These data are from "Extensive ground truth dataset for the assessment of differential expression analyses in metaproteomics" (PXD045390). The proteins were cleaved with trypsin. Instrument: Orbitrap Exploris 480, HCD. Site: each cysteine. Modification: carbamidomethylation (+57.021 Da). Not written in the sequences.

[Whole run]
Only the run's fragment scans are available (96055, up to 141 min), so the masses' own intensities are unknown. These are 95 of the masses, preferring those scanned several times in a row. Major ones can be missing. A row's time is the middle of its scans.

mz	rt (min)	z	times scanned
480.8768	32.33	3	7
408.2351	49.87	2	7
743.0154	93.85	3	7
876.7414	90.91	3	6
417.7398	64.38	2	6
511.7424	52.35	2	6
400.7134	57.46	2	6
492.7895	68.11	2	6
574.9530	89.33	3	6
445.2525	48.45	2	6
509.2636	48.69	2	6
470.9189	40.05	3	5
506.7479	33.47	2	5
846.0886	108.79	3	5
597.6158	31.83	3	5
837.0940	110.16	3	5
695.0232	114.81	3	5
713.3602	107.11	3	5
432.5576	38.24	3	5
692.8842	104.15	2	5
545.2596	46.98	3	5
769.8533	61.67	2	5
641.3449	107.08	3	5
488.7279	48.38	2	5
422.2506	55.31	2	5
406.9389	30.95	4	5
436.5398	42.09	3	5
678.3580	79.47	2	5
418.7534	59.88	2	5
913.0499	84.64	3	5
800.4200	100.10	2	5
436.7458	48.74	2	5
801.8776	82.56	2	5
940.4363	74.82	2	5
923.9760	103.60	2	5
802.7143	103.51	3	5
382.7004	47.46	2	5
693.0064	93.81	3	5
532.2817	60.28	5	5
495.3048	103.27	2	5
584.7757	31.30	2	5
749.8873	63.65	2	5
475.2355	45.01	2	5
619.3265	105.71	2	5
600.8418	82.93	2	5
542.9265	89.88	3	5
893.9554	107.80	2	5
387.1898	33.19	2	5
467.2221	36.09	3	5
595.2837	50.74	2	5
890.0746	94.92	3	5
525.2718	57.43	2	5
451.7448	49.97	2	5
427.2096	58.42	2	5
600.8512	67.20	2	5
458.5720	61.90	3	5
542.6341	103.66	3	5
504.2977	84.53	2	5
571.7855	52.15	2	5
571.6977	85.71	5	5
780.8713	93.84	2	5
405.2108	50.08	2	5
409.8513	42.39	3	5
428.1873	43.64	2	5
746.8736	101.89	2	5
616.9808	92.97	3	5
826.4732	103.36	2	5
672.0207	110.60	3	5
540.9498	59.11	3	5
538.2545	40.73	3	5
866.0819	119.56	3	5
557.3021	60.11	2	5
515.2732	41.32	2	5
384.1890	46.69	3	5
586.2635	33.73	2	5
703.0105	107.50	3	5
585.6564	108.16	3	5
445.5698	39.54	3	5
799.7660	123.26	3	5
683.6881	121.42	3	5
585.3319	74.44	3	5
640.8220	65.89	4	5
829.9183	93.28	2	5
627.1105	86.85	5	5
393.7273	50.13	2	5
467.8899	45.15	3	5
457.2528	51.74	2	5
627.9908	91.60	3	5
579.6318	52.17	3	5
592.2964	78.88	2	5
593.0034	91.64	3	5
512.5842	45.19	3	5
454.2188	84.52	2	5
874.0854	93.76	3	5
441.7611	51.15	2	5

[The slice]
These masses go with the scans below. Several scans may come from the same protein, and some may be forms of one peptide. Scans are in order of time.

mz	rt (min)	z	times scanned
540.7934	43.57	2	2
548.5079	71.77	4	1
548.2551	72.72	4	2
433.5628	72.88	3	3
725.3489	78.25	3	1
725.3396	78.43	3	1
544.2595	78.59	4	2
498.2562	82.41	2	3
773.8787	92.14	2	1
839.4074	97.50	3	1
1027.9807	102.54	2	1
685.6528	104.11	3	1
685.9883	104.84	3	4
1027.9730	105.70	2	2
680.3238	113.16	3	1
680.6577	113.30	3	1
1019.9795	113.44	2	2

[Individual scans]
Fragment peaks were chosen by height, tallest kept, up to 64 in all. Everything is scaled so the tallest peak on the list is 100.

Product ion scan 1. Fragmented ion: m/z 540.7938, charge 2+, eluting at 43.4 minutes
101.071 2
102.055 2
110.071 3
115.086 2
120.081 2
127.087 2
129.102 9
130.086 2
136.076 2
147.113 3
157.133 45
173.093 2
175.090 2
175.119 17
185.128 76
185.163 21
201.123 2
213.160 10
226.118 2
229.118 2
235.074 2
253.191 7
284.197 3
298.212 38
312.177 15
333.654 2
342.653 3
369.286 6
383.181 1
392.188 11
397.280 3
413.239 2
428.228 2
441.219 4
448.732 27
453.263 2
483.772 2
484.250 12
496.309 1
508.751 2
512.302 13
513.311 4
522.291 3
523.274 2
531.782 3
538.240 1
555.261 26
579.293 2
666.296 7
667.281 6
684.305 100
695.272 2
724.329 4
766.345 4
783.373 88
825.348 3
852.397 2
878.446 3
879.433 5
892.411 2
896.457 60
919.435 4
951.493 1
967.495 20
Shortlist:
1. LALVENEHR | very high, 99%
From: Aminotransferase (RL2096, Q1MHH5, Rhizobium johnstonii)
Labelled peaks:
E immonium 102.055
H immonium 110.071
a2 157.133
y1 175.119
b2 185.128
internal LV-CO 185.163
internal VE-CO 201.123
internal LV 213.160
internal VE 229.118
internal ALV 284.197
b3 298.212
y2 312.177
y5-H2O²⁺ 333.654
y5²⁺ 342.653
a4 369.286
y6-H2O²⁺ 383.181
y6²⁺ 392.188
b4 397.280
internal ALVE 413.239
y3 441.219
y7²⁺ 448.732
y8²⁺ 484.250
precursor-H2O²⁺ 531.782
y4-NH3 538.240
y4 555.261
y5-H2O 666.296
y5-NH3 667.281
y5 684.305
y6-NH3 766.345
y6 783.373
y7-H2O 878.446
y7-NH3 879.433
y7 896.457
y8 967.495

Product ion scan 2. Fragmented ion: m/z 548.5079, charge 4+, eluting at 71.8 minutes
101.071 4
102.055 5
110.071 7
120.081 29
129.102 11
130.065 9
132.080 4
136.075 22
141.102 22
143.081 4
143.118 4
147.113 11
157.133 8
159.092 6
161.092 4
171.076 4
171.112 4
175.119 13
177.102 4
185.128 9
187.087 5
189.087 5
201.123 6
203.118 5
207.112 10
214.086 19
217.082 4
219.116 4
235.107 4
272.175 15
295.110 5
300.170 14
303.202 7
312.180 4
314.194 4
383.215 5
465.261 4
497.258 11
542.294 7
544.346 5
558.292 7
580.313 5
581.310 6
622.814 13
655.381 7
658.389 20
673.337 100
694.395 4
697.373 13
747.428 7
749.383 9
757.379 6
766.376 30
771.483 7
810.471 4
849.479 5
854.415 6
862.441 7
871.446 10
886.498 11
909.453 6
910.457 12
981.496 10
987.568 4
Shortlist:
1. FM(ox)STADETMHNVISLNAHR with an M+1 precursor | high, 85%
From: Aminotransferase (RL2096, Q1MHH5, Rhizobium johnstonii)
Labelled peaks:
E immonium 102.055
H immonium 110.071
F immonium 120.081
y1 175.119
b2 295.110
y2 312.180
y3 383.215
y4 497.258
y6 697.373
y15²⁺ 854.415

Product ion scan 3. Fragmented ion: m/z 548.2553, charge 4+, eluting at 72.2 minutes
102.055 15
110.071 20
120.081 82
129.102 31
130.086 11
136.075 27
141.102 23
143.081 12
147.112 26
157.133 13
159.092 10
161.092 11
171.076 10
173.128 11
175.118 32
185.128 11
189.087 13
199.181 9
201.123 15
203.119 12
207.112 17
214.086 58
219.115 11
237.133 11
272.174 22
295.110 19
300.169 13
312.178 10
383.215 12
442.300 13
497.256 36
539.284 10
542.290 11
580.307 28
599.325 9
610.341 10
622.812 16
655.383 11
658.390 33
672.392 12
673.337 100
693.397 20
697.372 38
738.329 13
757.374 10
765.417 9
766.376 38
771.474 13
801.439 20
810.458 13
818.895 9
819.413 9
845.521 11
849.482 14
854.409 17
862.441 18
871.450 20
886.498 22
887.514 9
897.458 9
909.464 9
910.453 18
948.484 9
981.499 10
Shortlist:
1. FM(ox)STADETMHNVISLNAHR | very high, 99%
From: Aminotransferase (RL2096, Q1MHH5, Rhizobium johnstonii)
Labelled peaks:
E immonium 102.055
H immonium 110.071
F immonium 120.081
y1 175.118
b2 295.110
y2 312.178
y3 383.215
y4 497.256
y5 610.341
y6 697.372
y7 810.458
y14²⁺ 818.895
y15²⁺ 854.409
Likely co-fragmented peptide: INKGEITDLNQLGVK, 3+, precursor 547.98. Ions: y1 147.112, b5 542.290, y6 658.390, y7 771.474, b8 871.450, y8 886.498

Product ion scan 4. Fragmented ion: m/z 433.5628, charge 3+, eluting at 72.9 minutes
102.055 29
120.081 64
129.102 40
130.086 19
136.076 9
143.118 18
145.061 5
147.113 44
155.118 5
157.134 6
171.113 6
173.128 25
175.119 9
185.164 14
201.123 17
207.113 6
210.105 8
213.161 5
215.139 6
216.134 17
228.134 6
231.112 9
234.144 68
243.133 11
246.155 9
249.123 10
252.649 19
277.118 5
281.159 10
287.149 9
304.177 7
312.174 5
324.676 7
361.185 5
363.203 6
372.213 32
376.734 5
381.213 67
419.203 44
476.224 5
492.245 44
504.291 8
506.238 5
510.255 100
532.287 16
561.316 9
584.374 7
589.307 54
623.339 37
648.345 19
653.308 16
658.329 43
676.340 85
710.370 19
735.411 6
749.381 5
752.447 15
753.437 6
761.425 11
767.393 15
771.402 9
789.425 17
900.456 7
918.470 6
Shortlist:
1. FRDLGSLEFSK | very high, 99%
From: Aminotransferase (RL2096, Q1MHH5, Rhizobium johnstonii)
Labelled peaks:
E immonium 102.055
F immonium 120.081
y1-H2O 129.102
y1-NH3 130.086
internal LG-CO 143.118
internal GS 145.061
y1 147.113
internal LG 171.113
internal SL-CO 173.128
internal SL 201.123
b3²⁺ 210.105
internal LE-CO 215.139
y2-H2O 216.134
y2 234.144
internal LE 243.133
internal EF-CO 249.123
internal EF 277.118
b2-NH3 287.149
b2 304.177
y5²⁺ 312.174
y3-H2O 363.203
y3 381.213
b3 419.203
y4-H2O 492.245
a4 504.291
y4 510.255
b4 532.287
a5 561.316
b5 589.307
y5 623.339
a6 648.345
b6-H2O 658.329
b6 676.340
y6 710.370
y7-H2O 749.381
a7 761.425
y7 767.393
b7 789.425
b8-H2O 900.456
b8 918.470

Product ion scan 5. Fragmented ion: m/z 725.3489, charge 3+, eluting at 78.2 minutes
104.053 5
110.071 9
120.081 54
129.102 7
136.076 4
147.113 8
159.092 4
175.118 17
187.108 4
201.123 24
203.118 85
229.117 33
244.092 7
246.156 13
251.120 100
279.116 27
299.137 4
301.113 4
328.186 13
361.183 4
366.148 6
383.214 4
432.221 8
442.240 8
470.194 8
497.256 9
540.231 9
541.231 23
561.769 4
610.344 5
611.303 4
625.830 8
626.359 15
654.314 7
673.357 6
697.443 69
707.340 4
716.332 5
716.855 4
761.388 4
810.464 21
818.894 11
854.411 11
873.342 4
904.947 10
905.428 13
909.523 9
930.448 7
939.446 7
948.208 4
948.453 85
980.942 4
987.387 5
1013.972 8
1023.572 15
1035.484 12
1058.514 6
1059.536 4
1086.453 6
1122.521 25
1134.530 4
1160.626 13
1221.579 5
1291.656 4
Compared with scan 3, this peptide measures about 15.97 Da lighter. The peaks in common include scan 3's y1, y3, y4, y5, y7, y14²⁺ and y15²⁺.
Shortlist:
1. FMSTADETMHNVISLNAHR | high, 90%
From: Aminotransferase (RL2096, Q1MHH5, Rhizobium johnstonii)
Labelled peaks:
M immonium 104.053
H immonium 110.071
F immonium 120.081
y1 175.118
internal IS 201.123
a2 251.120
b2 279.116
b3 366.148
y3 383.214
y4 497.256
y5 610.344
y13²⁺ 761.388
y7 810.464
y14²⁺ 818.894
y15²⁺ 854.411
y8 909.523
y17-H2O²⁺ 939.446
y17²⁺ 948.453
y18²⁺ 1013.972
y9 1023.572
y10 1160.626
y11 1291.656

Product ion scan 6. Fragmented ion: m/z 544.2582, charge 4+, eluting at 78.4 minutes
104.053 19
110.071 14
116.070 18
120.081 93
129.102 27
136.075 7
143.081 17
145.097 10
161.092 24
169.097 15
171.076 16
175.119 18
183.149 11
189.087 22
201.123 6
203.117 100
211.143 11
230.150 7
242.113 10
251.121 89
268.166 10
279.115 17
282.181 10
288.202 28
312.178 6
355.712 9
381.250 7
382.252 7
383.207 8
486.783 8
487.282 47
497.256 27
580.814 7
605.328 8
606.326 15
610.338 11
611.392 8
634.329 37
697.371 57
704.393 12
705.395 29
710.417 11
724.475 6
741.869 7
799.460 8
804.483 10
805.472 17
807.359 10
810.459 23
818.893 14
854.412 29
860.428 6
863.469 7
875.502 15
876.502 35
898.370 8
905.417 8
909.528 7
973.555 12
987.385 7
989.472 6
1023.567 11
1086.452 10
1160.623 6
The same neutral mass as scan 5, in a different charge state and at about the same time. The peaks in common include scan 5's y4, y5, y7, y8, y9, y10, y14²⁺ and y15²⁺.
Shortlist:
1. FMSTADETMHNVISLNAHR | very high, 99%
From: Aminotransferase (RL2096, Q1MHH5, Rhizobium johnstonii)
Labelled peaks:
M immonium 104.053
H immonium 110.071
F immonium 120.081
y1 175.119
a2 251.121
b2 279.115
y2 312.178
y4 497.256
y10²⁺ 580.814
y5 610.338
y6 697.371
y7 810.459
y14²⁺ 818.893
y15²⁺ 854.412
y8 909.528
y9 1023.567
y10 1160.623

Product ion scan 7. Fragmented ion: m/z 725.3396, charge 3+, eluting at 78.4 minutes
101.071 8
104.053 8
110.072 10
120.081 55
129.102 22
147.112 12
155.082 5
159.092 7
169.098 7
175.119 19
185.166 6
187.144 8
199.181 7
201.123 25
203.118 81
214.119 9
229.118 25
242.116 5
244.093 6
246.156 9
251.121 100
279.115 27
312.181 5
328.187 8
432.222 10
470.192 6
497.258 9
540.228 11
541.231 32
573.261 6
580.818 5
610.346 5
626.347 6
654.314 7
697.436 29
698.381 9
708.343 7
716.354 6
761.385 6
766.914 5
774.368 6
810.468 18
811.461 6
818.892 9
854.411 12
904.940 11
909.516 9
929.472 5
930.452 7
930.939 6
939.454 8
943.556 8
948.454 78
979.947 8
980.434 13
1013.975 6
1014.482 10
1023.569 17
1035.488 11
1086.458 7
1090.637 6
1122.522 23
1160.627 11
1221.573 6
The same neutral mass as scan 6, at another charge and at about the same time. Shared peaks include scan 6's y5, y7, y8, y9, y10, y10²⁺, y14²⁺ and y15²⁺.
Shortlist:
1. FMSTADETMHNVISLNAHR | very high, 99%
From: Aminotransferase (RL2096, Q1MHH5, Rhizobium johnstonii)
Labelled peaks:
M immonium 104.053
H immonium 110.072
F immonium 120.081
y1 175.119
internal IS 201.123
internal NV 214.119
a2 251.121
b2 279.115
y2 312.181
y4 497.258
y10²⁺ 580.818
y5 610.346
y13²⁺ 761.385
y7 810.468
y14²⁺ 818.892
y15²⁺ 854.411
y16²⁺ 904.940
y8 909.516
y17-H2O²⁺ 939.454
y17²⁺ 948.454
y18²⁺ 1013.975
y18²⁺ isotope 1014.482
y9 1023.569
y10 1160.627

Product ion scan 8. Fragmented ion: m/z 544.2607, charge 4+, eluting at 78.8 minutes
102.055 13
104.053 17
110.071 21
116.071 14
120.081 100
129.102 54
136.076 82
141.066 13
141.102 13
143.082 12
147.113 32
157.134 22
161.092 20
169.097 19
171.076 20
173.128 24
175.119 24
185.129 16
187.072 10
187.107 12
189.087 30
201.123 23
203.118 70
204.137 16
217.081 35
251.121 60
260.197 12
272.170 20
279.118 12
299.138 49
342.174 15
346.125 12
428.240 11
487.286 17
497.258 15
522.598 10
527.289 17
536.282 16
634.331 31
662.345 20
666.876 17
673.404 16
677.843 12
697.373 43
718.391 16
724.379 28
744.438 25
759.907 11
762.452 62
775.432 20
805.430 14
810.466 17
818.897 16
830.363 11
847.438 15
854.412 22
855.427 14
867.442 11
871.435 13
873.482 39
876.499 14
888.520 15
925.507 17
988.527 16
The same precursor as scan 6 and at about the same time. The peaks in common include scan 6's b2, y1, y4, y6, y7, y14²⁺ and y15²⁺.
Shortlist:
1. FMSTADETMHNVISLNAHR | high, 90%
From: Aminotransferase (RL2096, Q1MHH5, Rhizobium johnstonii)
Labelled peaks:
E immonium 102.055
M immonium 104.053
H immonium 110.071
F immonium 120.081
y1 175.119
a2 251.121
b2 279.118
internal DET 346.125
y4 497.258
y6 697.373
y7 810.466
y14²⁺ 818.897
y15²⁺ 854.412

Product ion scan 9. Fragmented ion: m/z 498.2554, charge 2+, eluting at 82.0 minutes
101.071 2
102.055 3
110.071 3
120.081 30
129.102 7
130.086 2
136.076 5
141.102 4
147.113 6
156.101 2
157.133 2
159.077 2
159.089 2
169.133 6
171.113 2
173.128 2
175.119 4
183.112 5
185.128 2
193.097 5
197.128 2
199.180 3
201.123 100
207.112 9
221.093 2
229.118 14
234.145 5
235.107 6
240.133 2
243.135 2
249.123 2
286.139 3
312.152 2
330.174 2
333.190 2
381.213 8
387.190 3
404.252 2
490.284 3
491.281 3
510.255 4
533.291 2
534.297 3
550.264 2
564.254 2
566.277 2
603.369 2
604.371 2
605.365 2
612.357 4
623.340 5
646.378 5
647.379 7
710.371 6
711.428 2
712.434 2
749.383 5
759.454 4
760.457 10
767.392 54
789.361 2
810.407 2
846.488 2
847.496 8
Against scan 4, this peptide measures about 303.17 Da lighter. Recurring here: scan 4's y1, y2, y3, y4, y5, y6 and y7. Moved by the same mass: that scan's b4 to 229.118 (b2 here), b5 to 286.139 (b3 here).
Shortlist:
1. DLGSLEFSK | very high, 99%
From: Aminotransferase (RL2096, Q1MHH5, Rhizobium johnstonii)
Labelled peaks:
E immonium 102.055
F immonium 120.081
y1-H2O 129.102
y1-NH3 130.086
y1 147.113
internal LG 171.113
a2 201.123
b2 229.118
y2 234.145
internal LE 243.135
b3 286.139
y3 381.213
internal GSLE 387.190
y4 510.255
y5 623.340
y6 710.371
y7-H2O 749.383
y7 767.392
Likely co-fragmented peptide: FSIIESGLK, 2+, precursor 497.29. Ions: b2 235.107, y4 404.252, y5 533.291, y6 646.378, y8 846.488

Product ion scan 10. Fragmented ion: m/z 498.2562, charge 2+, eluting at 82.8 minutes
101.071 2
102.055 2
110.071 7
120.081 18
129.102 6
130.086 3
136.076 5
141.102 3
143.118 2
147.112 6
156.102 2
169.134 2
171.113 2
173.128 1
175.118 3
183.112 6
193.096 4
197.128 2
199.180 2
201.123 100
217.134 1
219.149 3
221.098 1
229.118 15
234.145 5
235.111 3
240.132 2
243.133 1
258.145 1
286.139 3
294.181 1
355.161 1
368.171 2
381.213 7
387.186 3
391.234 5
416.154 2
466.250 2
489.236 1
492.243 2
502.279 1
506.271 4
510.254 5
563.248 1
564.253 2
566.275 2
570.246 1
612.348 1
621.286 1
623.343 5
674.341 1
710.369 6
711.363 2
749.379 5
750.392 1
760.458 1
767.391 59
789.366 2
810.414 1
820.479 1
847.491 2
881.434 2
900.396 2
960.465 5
Same precursor as scan 9. Shared peaks include scan 9's b3, y1, y2, y3, y4, y5, y6 and y7.
Shortlist:
1. DLGSLEFSK | very high, 99%
From: Aminotransferase (RL2096, Q1MHH5, Rhizobium johnstonii)
Labelled peaks:
E immonium 102.055
F immonium 120.081
y1-H2O 129.102
y1-NH3 130.086
internal LG-CO 143.118
y1 147.112
internal LG 171.113
a2 201.123
b2 229.118
y2 234.145
internal LE 243.133
a3 258.145
b3 286.139
b4-H2O 355.161
y3 381.213
internal GSLE 387.186
y4-H2O 492.243
y4 510.254
y5 623.343
y6 710.369
y7-H2O 749.379
y7 767.391

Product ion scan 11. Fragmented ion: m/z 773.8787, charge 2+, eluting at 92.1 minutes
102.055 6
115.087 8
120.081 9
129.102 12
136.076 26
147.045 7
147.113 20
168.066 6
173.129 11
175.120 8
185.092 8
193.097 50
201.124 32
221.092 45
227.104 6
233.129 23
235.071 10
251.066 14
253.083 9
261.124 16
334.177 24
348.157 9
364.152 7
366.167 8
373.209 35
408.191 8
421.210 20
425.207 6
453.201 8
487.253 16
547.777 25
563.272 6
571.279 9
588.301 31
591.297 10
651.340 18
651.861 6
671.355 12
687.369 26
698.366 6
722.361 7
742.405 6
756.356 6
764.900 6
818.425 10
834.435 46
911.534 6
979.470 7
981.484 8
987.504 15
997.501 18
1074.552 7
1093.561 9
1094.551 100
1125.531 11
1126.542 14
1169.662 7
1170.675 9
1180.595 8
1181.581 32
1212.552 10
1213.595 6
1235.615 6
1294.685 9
Shortlist: no reliable match

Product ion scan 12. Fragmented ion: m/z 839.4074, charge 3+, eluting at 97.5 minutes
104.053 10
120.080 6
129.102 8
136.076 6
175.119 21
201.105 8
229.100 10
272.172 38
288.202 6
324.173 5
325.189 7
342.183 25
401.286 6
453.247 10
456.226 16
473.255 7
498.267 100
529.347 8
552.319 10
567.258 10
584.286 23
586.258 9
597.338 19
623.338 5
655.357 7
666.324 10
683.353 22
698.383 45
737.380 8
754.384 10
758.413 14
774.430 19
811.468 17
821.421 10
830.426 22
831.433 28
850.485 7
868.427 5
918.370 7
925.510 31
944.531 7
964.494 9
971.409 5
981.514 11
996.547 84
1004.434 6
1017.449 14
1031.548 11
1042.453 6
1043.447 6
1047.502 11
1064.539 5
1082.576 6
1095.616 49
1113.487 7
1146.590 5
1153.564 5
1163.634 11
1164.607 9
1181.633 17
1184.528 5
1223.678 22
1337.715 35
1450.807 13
Shortlist:
1. SCHIEYQVPDNAASSVGDLIAGGR | low, 60%
From: Radical SAM family RiPP maturation amino acid epimerase (pRL100098, Q1M845, Rhizobium johnstonii), if the peptide is right
Labelled peaks:
Y immonium 136.076
y1 175.119
y8 758.413
b7 918.370
y10 944.531
b8 1017.449
y11 1031.548
Likely co-fragmented peptide: MPLNQVANITVPEPR, 2+, precursor 839.95. Ions: b2 229.100, y2 272.172, b3 342.183, b4 456.226, y4 498.267, b5 584.286, y5 597.338, b6 683.353, y6 698.383, y7 811.468, y8 925.510, b9 981.514, y9 996.547, y10 1095.616, b11 1181.633, y11 1223.678, y12 1337.715, y13 1450.807

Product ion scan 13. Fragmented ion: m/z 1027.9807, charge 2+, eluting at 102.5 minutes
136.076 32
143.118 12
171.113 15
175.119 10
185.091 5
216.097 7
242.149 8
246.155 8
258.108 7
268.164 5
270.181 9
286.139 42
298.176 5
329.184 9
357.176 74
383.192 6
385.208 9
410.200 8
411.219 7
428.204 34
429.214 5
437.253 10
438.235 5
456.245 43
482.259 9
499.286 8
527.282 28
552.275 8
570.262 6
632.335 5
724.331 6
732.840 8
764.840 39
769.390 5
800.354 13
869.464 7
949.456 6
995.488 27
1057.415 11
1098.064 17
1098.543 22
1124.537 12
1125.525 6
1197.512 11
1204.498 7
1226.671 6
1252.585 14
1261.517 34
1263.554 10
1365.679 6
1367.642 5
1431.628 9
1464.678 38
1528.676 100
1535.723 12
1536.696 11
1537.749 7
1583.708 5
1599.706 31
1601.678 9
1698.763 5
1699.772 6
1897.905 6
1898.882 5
Shortlist:
1. ADVAVAPGIGFGEM(ox)GDDYVR | very high, 98%
From: Aminotransferase (RL2096, Q1MHH5, Rhizobium johnstonii)
Labelled peaks:
Y immonium 136.076
internal VA-CO 143.118
internal VA 171.113
y1 175.119
internal AVA 242.149
internal VAP 268.164
internal VAV 270.181
b3 286.139
a4 329.184
b4 357.176
internal DVAV 385.208
y3 437.253
b5-H2O 438.235
b5 456.245
a6 499.286
b6 527.282
y4 552.275
y6 724.331
y14-CH4SO²⁺ 732.840
y14²⁺ 764.840
y15²⁺ 800.354
y9 1057.415
y11-CH4SO 1197.512
y10 1204.498
y11 1261.517
y13 1431.628
y14-CH4SO 1464.678
y14 1528.676
y15 1599.706
y16 1698.763
y16 isotope 1699.772

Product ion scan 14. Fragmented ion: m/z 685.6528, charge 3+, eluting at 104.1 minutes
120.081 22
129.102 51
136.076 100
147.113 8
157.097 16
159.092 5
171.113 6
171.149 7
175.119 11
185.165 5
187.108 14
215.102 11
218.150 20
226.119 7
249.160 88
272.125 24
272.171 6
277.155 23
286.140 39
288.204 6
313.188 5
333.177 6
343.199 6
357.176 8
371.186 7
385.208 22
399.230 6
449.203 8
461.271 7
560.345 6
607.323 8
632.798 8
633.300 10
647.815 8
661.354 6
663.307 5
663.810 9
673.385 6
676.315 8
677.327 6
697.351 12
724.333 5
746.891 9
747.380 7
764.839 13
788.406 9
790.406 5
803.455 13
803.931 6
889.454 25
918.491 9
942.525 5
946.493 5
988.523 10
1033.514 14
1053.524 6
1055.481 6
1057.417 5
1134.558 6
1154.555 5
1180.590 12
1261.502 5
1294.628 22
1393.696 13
The same neutral mass as scan 13, at another charge, but 2 min later. Shared peaks include scan 13's b3, b4, y1, y6, y9, y11 and y14²⁺.
Shortlist:
1. ADVAVAPGIGFGEM(ox)GDDYVR | high, 90%
From: Aminotransferase (RL2096, Q1MHH5, Rhizobium johnstonii)
Labelled peaks:
F immonium 120.081
Y immonium 136.076
y1 175.119
internal APG 226.119
b3 286.140
b4 357.176
internal DVAV 385.208
y6 724.333
y14²⁺ 764.839
y9 1057.417
y11 1261.502
Likely co-fragmented peptide: YLGDLVVNFDDSGVVKDAK, 3+, precursor 685.35. Ions: y1 147.113, y2 218.150, b2 277.155, y3 333.177, b4 449.203, y4 461.271, b6 661.354, y9 918.491, y10 1033.514, y11 1180.590, y12 1294.628, y13 1393.696

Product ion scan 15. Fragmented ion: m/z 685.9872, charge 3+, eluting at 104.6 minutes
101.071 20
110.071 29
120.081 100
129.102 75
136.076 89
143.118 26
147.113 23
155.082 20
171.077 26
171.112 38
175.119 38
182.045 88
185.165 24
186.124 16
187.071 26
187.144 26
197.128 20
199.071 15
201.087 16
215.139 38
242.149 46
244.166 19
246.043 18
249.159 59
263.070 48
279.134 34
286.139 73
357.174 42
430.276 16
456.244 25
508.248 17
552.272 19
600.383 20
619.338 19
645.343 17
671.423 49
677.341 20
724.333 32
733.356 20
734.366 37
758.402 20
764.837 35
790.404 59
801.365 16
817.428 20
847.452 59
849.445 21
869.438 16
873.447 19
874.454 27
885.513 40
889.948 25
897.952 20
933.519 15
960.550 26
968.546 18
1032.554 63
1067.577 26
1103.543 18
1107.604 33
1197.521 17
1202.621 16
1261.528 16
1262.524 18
Shortlist:
1. ADVAVAPGIGFGEM(ox)GDDYVR with an M+1 precursor | high, 90%
From: Aminotransferase (RL2096, Q1MHH5, Rhizobium johnstonii)
Labelled peaks:
F immonium 120.081
Y immonium 136.076
y1 175.119
b2 187.071
internal AVA 242.149
b3 286.139
b4 357.174
b5 456.244
y4 552.272
y6 724.333
y14²⁺ 764.837
y11-CH4SO 1197.521
y11 1261.528
y11 isotope 1262.524

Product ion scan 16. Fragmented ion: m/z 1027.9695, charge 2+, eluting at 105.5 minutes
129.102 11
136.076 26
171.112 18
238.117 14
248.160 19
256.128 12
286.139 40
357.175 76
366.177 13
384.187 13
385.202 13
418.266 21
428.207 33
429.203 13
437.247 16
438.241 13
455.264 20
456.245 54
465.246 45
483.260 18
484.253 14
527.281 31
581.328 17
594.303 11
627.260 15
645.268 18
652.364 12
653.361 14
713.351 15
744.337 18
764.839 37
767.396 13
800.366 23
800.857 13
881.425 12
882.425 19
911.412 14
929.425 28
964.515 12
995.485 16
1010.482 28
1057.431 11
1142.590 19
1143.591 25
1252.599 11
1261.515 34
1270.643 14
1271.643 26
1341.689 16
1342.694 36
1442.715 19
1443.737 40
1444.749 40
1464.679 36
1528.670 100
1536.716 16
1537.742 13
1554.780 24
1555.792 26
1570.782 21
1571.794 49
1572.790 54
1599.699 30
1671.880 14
Same neutral mass as scan 14, at another charge. Shared peaks include scan 14's b3, b4, y9, y11 and y14²⁺.
Shortlist:
1. ADVAVAPGIGFGEM(ox)GDDYVR | high, 90%
From: Aminotransferase (RL2096, Q1MHH5, Rhizobium johnstonii)
Labelled peaks:
Y immonium 136.076
b3 286.139
b4 357.175
y3 437.247
b5-H2O 438.241
b5 456.245
b6 527.281
y14²⁺ 764.839
y15²⁺ 800.366
y9 1057.431
y11 1261.515
y14-CH4SO 1464.679
y14 1528.670
y15 1599.699
Likely co-fragmented peptide: GAGPTVQTAQIFNDAYGLTK, 2+, precursor 1026.52. Ions: y2 248.160, b5 384.187, y4 418.266, y5 581.328, y6 652.364, y7 767.396

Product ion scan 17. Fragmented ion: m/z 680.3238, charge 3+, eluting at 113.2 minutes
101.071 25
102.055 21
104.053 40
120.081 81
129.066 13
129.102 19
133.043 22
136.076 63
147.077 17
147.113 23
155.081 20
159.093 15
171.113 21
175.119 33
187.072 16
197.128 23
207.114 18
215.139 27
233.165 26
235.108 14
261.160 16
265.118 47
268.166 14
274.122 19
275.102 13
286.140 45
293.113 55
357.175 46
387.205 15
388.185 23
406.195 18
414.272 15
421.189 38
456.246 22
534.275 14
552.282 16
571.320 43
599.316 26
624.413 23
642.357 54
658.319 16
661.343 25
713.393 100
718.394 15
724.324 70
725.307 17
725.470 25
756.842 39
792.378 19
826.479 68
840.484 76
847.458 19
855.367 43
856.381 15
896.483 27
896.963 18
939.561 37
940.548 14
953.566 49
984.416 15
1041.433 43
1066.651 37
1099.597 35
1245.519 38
Against scan 16, this peptide measures about 15.97 Da lighter. Shared peaks include that scan's b3, b4 and b5. Shifted by that mass, divided by the ion's charge: that scan's y9 to 1041.433, y11 to 1245.519, y14²⁺ to 756.842.
Shortlist:
1. ADVAVAPGIGFGEMGDDYVR | very high, 99%
From: Aminotransferase (RL2096, Q1MHH5, Rhizobium johnstonii)
Labelled peaks:
E immonium 102.055
M immonium 104.053
F immonium 120.081
Y immonium 136.076
y1 175.119
b2 187.072
internal VAP 268.166
b3 286.140
b4 357.175
b5 456.246
y4-H2O 534.275
y4 552.282
y6 724.324
y14²⁺ 756.842
y7 855.367
y8 984.416
y9 1041.433
y11 1245.519
Likely co-fragmented peptide: FLCLLAAPEGIR, 2+, precursor 680.38. Ions: b2 261.160, b3 421.189, y5 571.320, y6 642.357, y7 713.393, b6 718.394, y8 826.479, y9 939.561, y10 1099.597

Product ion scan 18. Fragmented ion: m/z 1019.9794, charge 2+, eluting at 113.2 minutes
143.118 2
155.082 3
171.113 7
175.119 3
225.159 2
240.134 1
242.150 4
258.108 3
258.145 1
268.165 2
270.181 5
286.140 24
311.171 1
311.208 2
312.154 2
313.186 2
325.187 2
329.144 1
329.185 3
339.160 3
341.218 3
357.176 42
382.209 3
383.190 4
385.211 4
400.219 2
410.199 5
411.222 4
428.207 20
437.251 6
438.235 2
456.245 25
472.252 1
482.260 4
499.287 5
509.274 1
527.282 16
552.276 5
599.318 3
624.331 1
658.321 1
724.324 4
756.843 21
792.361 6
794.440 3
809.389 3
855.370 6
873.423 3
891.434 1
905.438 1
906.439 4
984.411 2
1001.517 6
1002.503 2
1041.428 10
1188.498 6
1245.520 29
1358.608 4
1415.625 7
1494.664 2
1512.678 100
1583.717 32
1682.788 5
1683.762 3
Same neutral mass as scan 17, at another charge and at about the same time. The peaks in common include that scan's y1, y4, y6, y7, y8, y9, y11 and y14²⁺.
Shortlist:
1. ADVAVAPGIGFGEMGDDYVR | very high, 98%
From: Aminotransferase (RL2096, Q1MHH5, Rhizobium johnstonii)
Labelled peaks:
internal VA-CO 143.118
internal PG 155.082
internal VA 171.113
y1 175.119
internal AVA 242.150
a3 258.145
internal VAP 268.165
internal VAV 270.181
b3 286.140
internal VAPG 325.187
internal VAVA 341.218
b4 357.176
internal DVAV 385.211
y3 437.251
b5-H2O 438.235
b5 456.245
internal PGIGF 472.252
a6 499.287
b6-H2O 509.274
b6 527.282
y4 552.276
b7 624.331
y6 724.324
y14²⁺ 756.843
y15²⁺ 792.361
b9 794.440
y7 855.370
y8 984.411
y9 1041.428
y10 1188.498
y11 1245.520
y12 1358.608
y13 1415.625
y14-H2O 1494.664
y14 1512.678
y15 1583.717
y16 1682.788

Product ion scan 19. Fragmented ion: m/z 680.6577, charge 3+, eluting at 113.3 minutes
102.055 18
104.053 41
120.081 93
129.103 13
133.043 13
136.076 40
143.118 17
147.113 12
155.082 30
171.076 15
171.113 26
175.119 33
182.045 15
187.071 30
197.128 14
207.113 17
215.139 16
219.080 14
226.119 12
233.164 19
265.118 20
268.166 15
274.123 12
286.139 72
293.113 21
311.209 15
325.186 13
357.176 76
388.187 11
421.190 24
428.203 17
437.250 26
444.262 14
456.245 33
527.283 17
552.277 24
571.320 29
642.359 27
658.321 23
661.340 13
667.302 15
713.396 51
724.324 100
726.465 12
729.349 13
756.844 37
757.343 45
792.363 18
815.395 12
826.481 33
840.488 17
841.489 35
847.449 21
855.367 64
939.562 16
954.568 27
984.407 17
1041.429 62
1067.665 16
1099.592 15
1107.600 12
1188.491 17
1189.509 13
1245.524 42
Shortlist:
1. ADVAVAPGIGFGEMGDDYVR with an M+1 precursor | very high, 99%
From: Aminotransferase (RL2096, Q1MHH5, Rhizobium johnstonii)
Labelled peaks:
E immonium 102.055
M immonium 104.053
F immonium 120.081
Y immonium 136.076
internal VA-CO 143.118
internal PG 155.082
internal VA 171.113
y1 175.119
b2 187.071
internal APG 226.119
internal VAP 268.166
b3 286.139
internal VAPG 325.186
b4 357.176
y3 437.250
b5 456.245
b6 527.283
y4 552.277
y5 667.302
y6 724.324
y14²⁺ 756.844
y14²⁺ isotope 757.343
y15²⁺ 792.363
y7 855.367
y8 984.407
y9 1041.429
y10 1188.491
y11 1245.524

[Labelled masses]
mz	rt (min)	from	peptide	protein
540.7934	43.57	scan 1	LALVENEHR	Aminotransferase (Q1MHH5)
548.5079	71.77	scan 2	FM(ox)STADETMHNVISLNAHR with an M+1 precursor	Aminotransferase (Q1MHH5)
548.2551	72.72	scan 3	FM(ox)STADETMHNVISLNAHR	Aminotransferase (Q1MHH5)
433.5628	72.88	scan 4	FRDLGSLEFSK	Aminotransferase (Q1MHH5)
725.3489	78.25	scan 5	FMSTADETMHNVISLNAHR	Aminotransferase (Q1MHH5)
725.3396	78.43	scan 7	FMSTADETMHNVISLNAHR	Aminotransferase (Q1MHH5)
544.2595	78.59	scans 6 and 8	FMSTADETMHNVISLNAHR	Aminotransferase (Q1MHH5)
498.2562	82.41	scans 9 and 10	DLGSLEFSK	Aminotransferase (Q1MHH5)
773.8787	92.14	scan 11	no label	-
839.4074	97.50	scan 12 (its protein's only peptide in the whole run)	SCHIEYQVPDNAASSVGDLIAGGR (uncertain)	Radical SAM family RiPP maturation amino acid epimerase (Q1M845), if the peptide is right (rests on one peptide)
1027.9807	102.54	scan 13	ADVAVAPGIGFGEM(ox)GDDYVR	Aminotransferase (Q1MHH5)
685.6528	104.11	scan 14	ADVAVAPGIGFGEM(ox)GDDYVR	Aminotransferase (Q1MHH5)
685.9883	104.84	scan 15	ADVAVAPGIGFGEM(ox)GDDYVR with an M+1 precursor	Aminotransferase (Q1MHH5)
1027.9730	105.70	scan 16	ADVAVAPGIGFGEM(ox)GDDYVR	Aminotransferase (Q1MHH5)
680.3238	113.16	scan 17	ADVAVAPGIGFGEMGDDYVR	Aminotransferase (Q1MHH5)
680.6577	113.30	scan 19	ADVAVAPGIGFGEMGDDYVR with an M+1 precursor	Aminotransferase (Q1MHH5)
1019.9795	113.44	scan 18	ADVAVAPGIGFGEMGDDYVR	Aminotransferase (Q1MHH5)

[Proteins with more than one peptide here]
- Scans 1, 2, 3, 4, 5, 6, 7, 8, 9, 10, 13, 14, 15, 16, 17, 18 and 19: 5 peptides of Aminotransferase (RL2096, Q1MHH5, Rhizobium johnstonii). These scans cover residues 336-346, 352-380 and 391-409 of its 409 residues.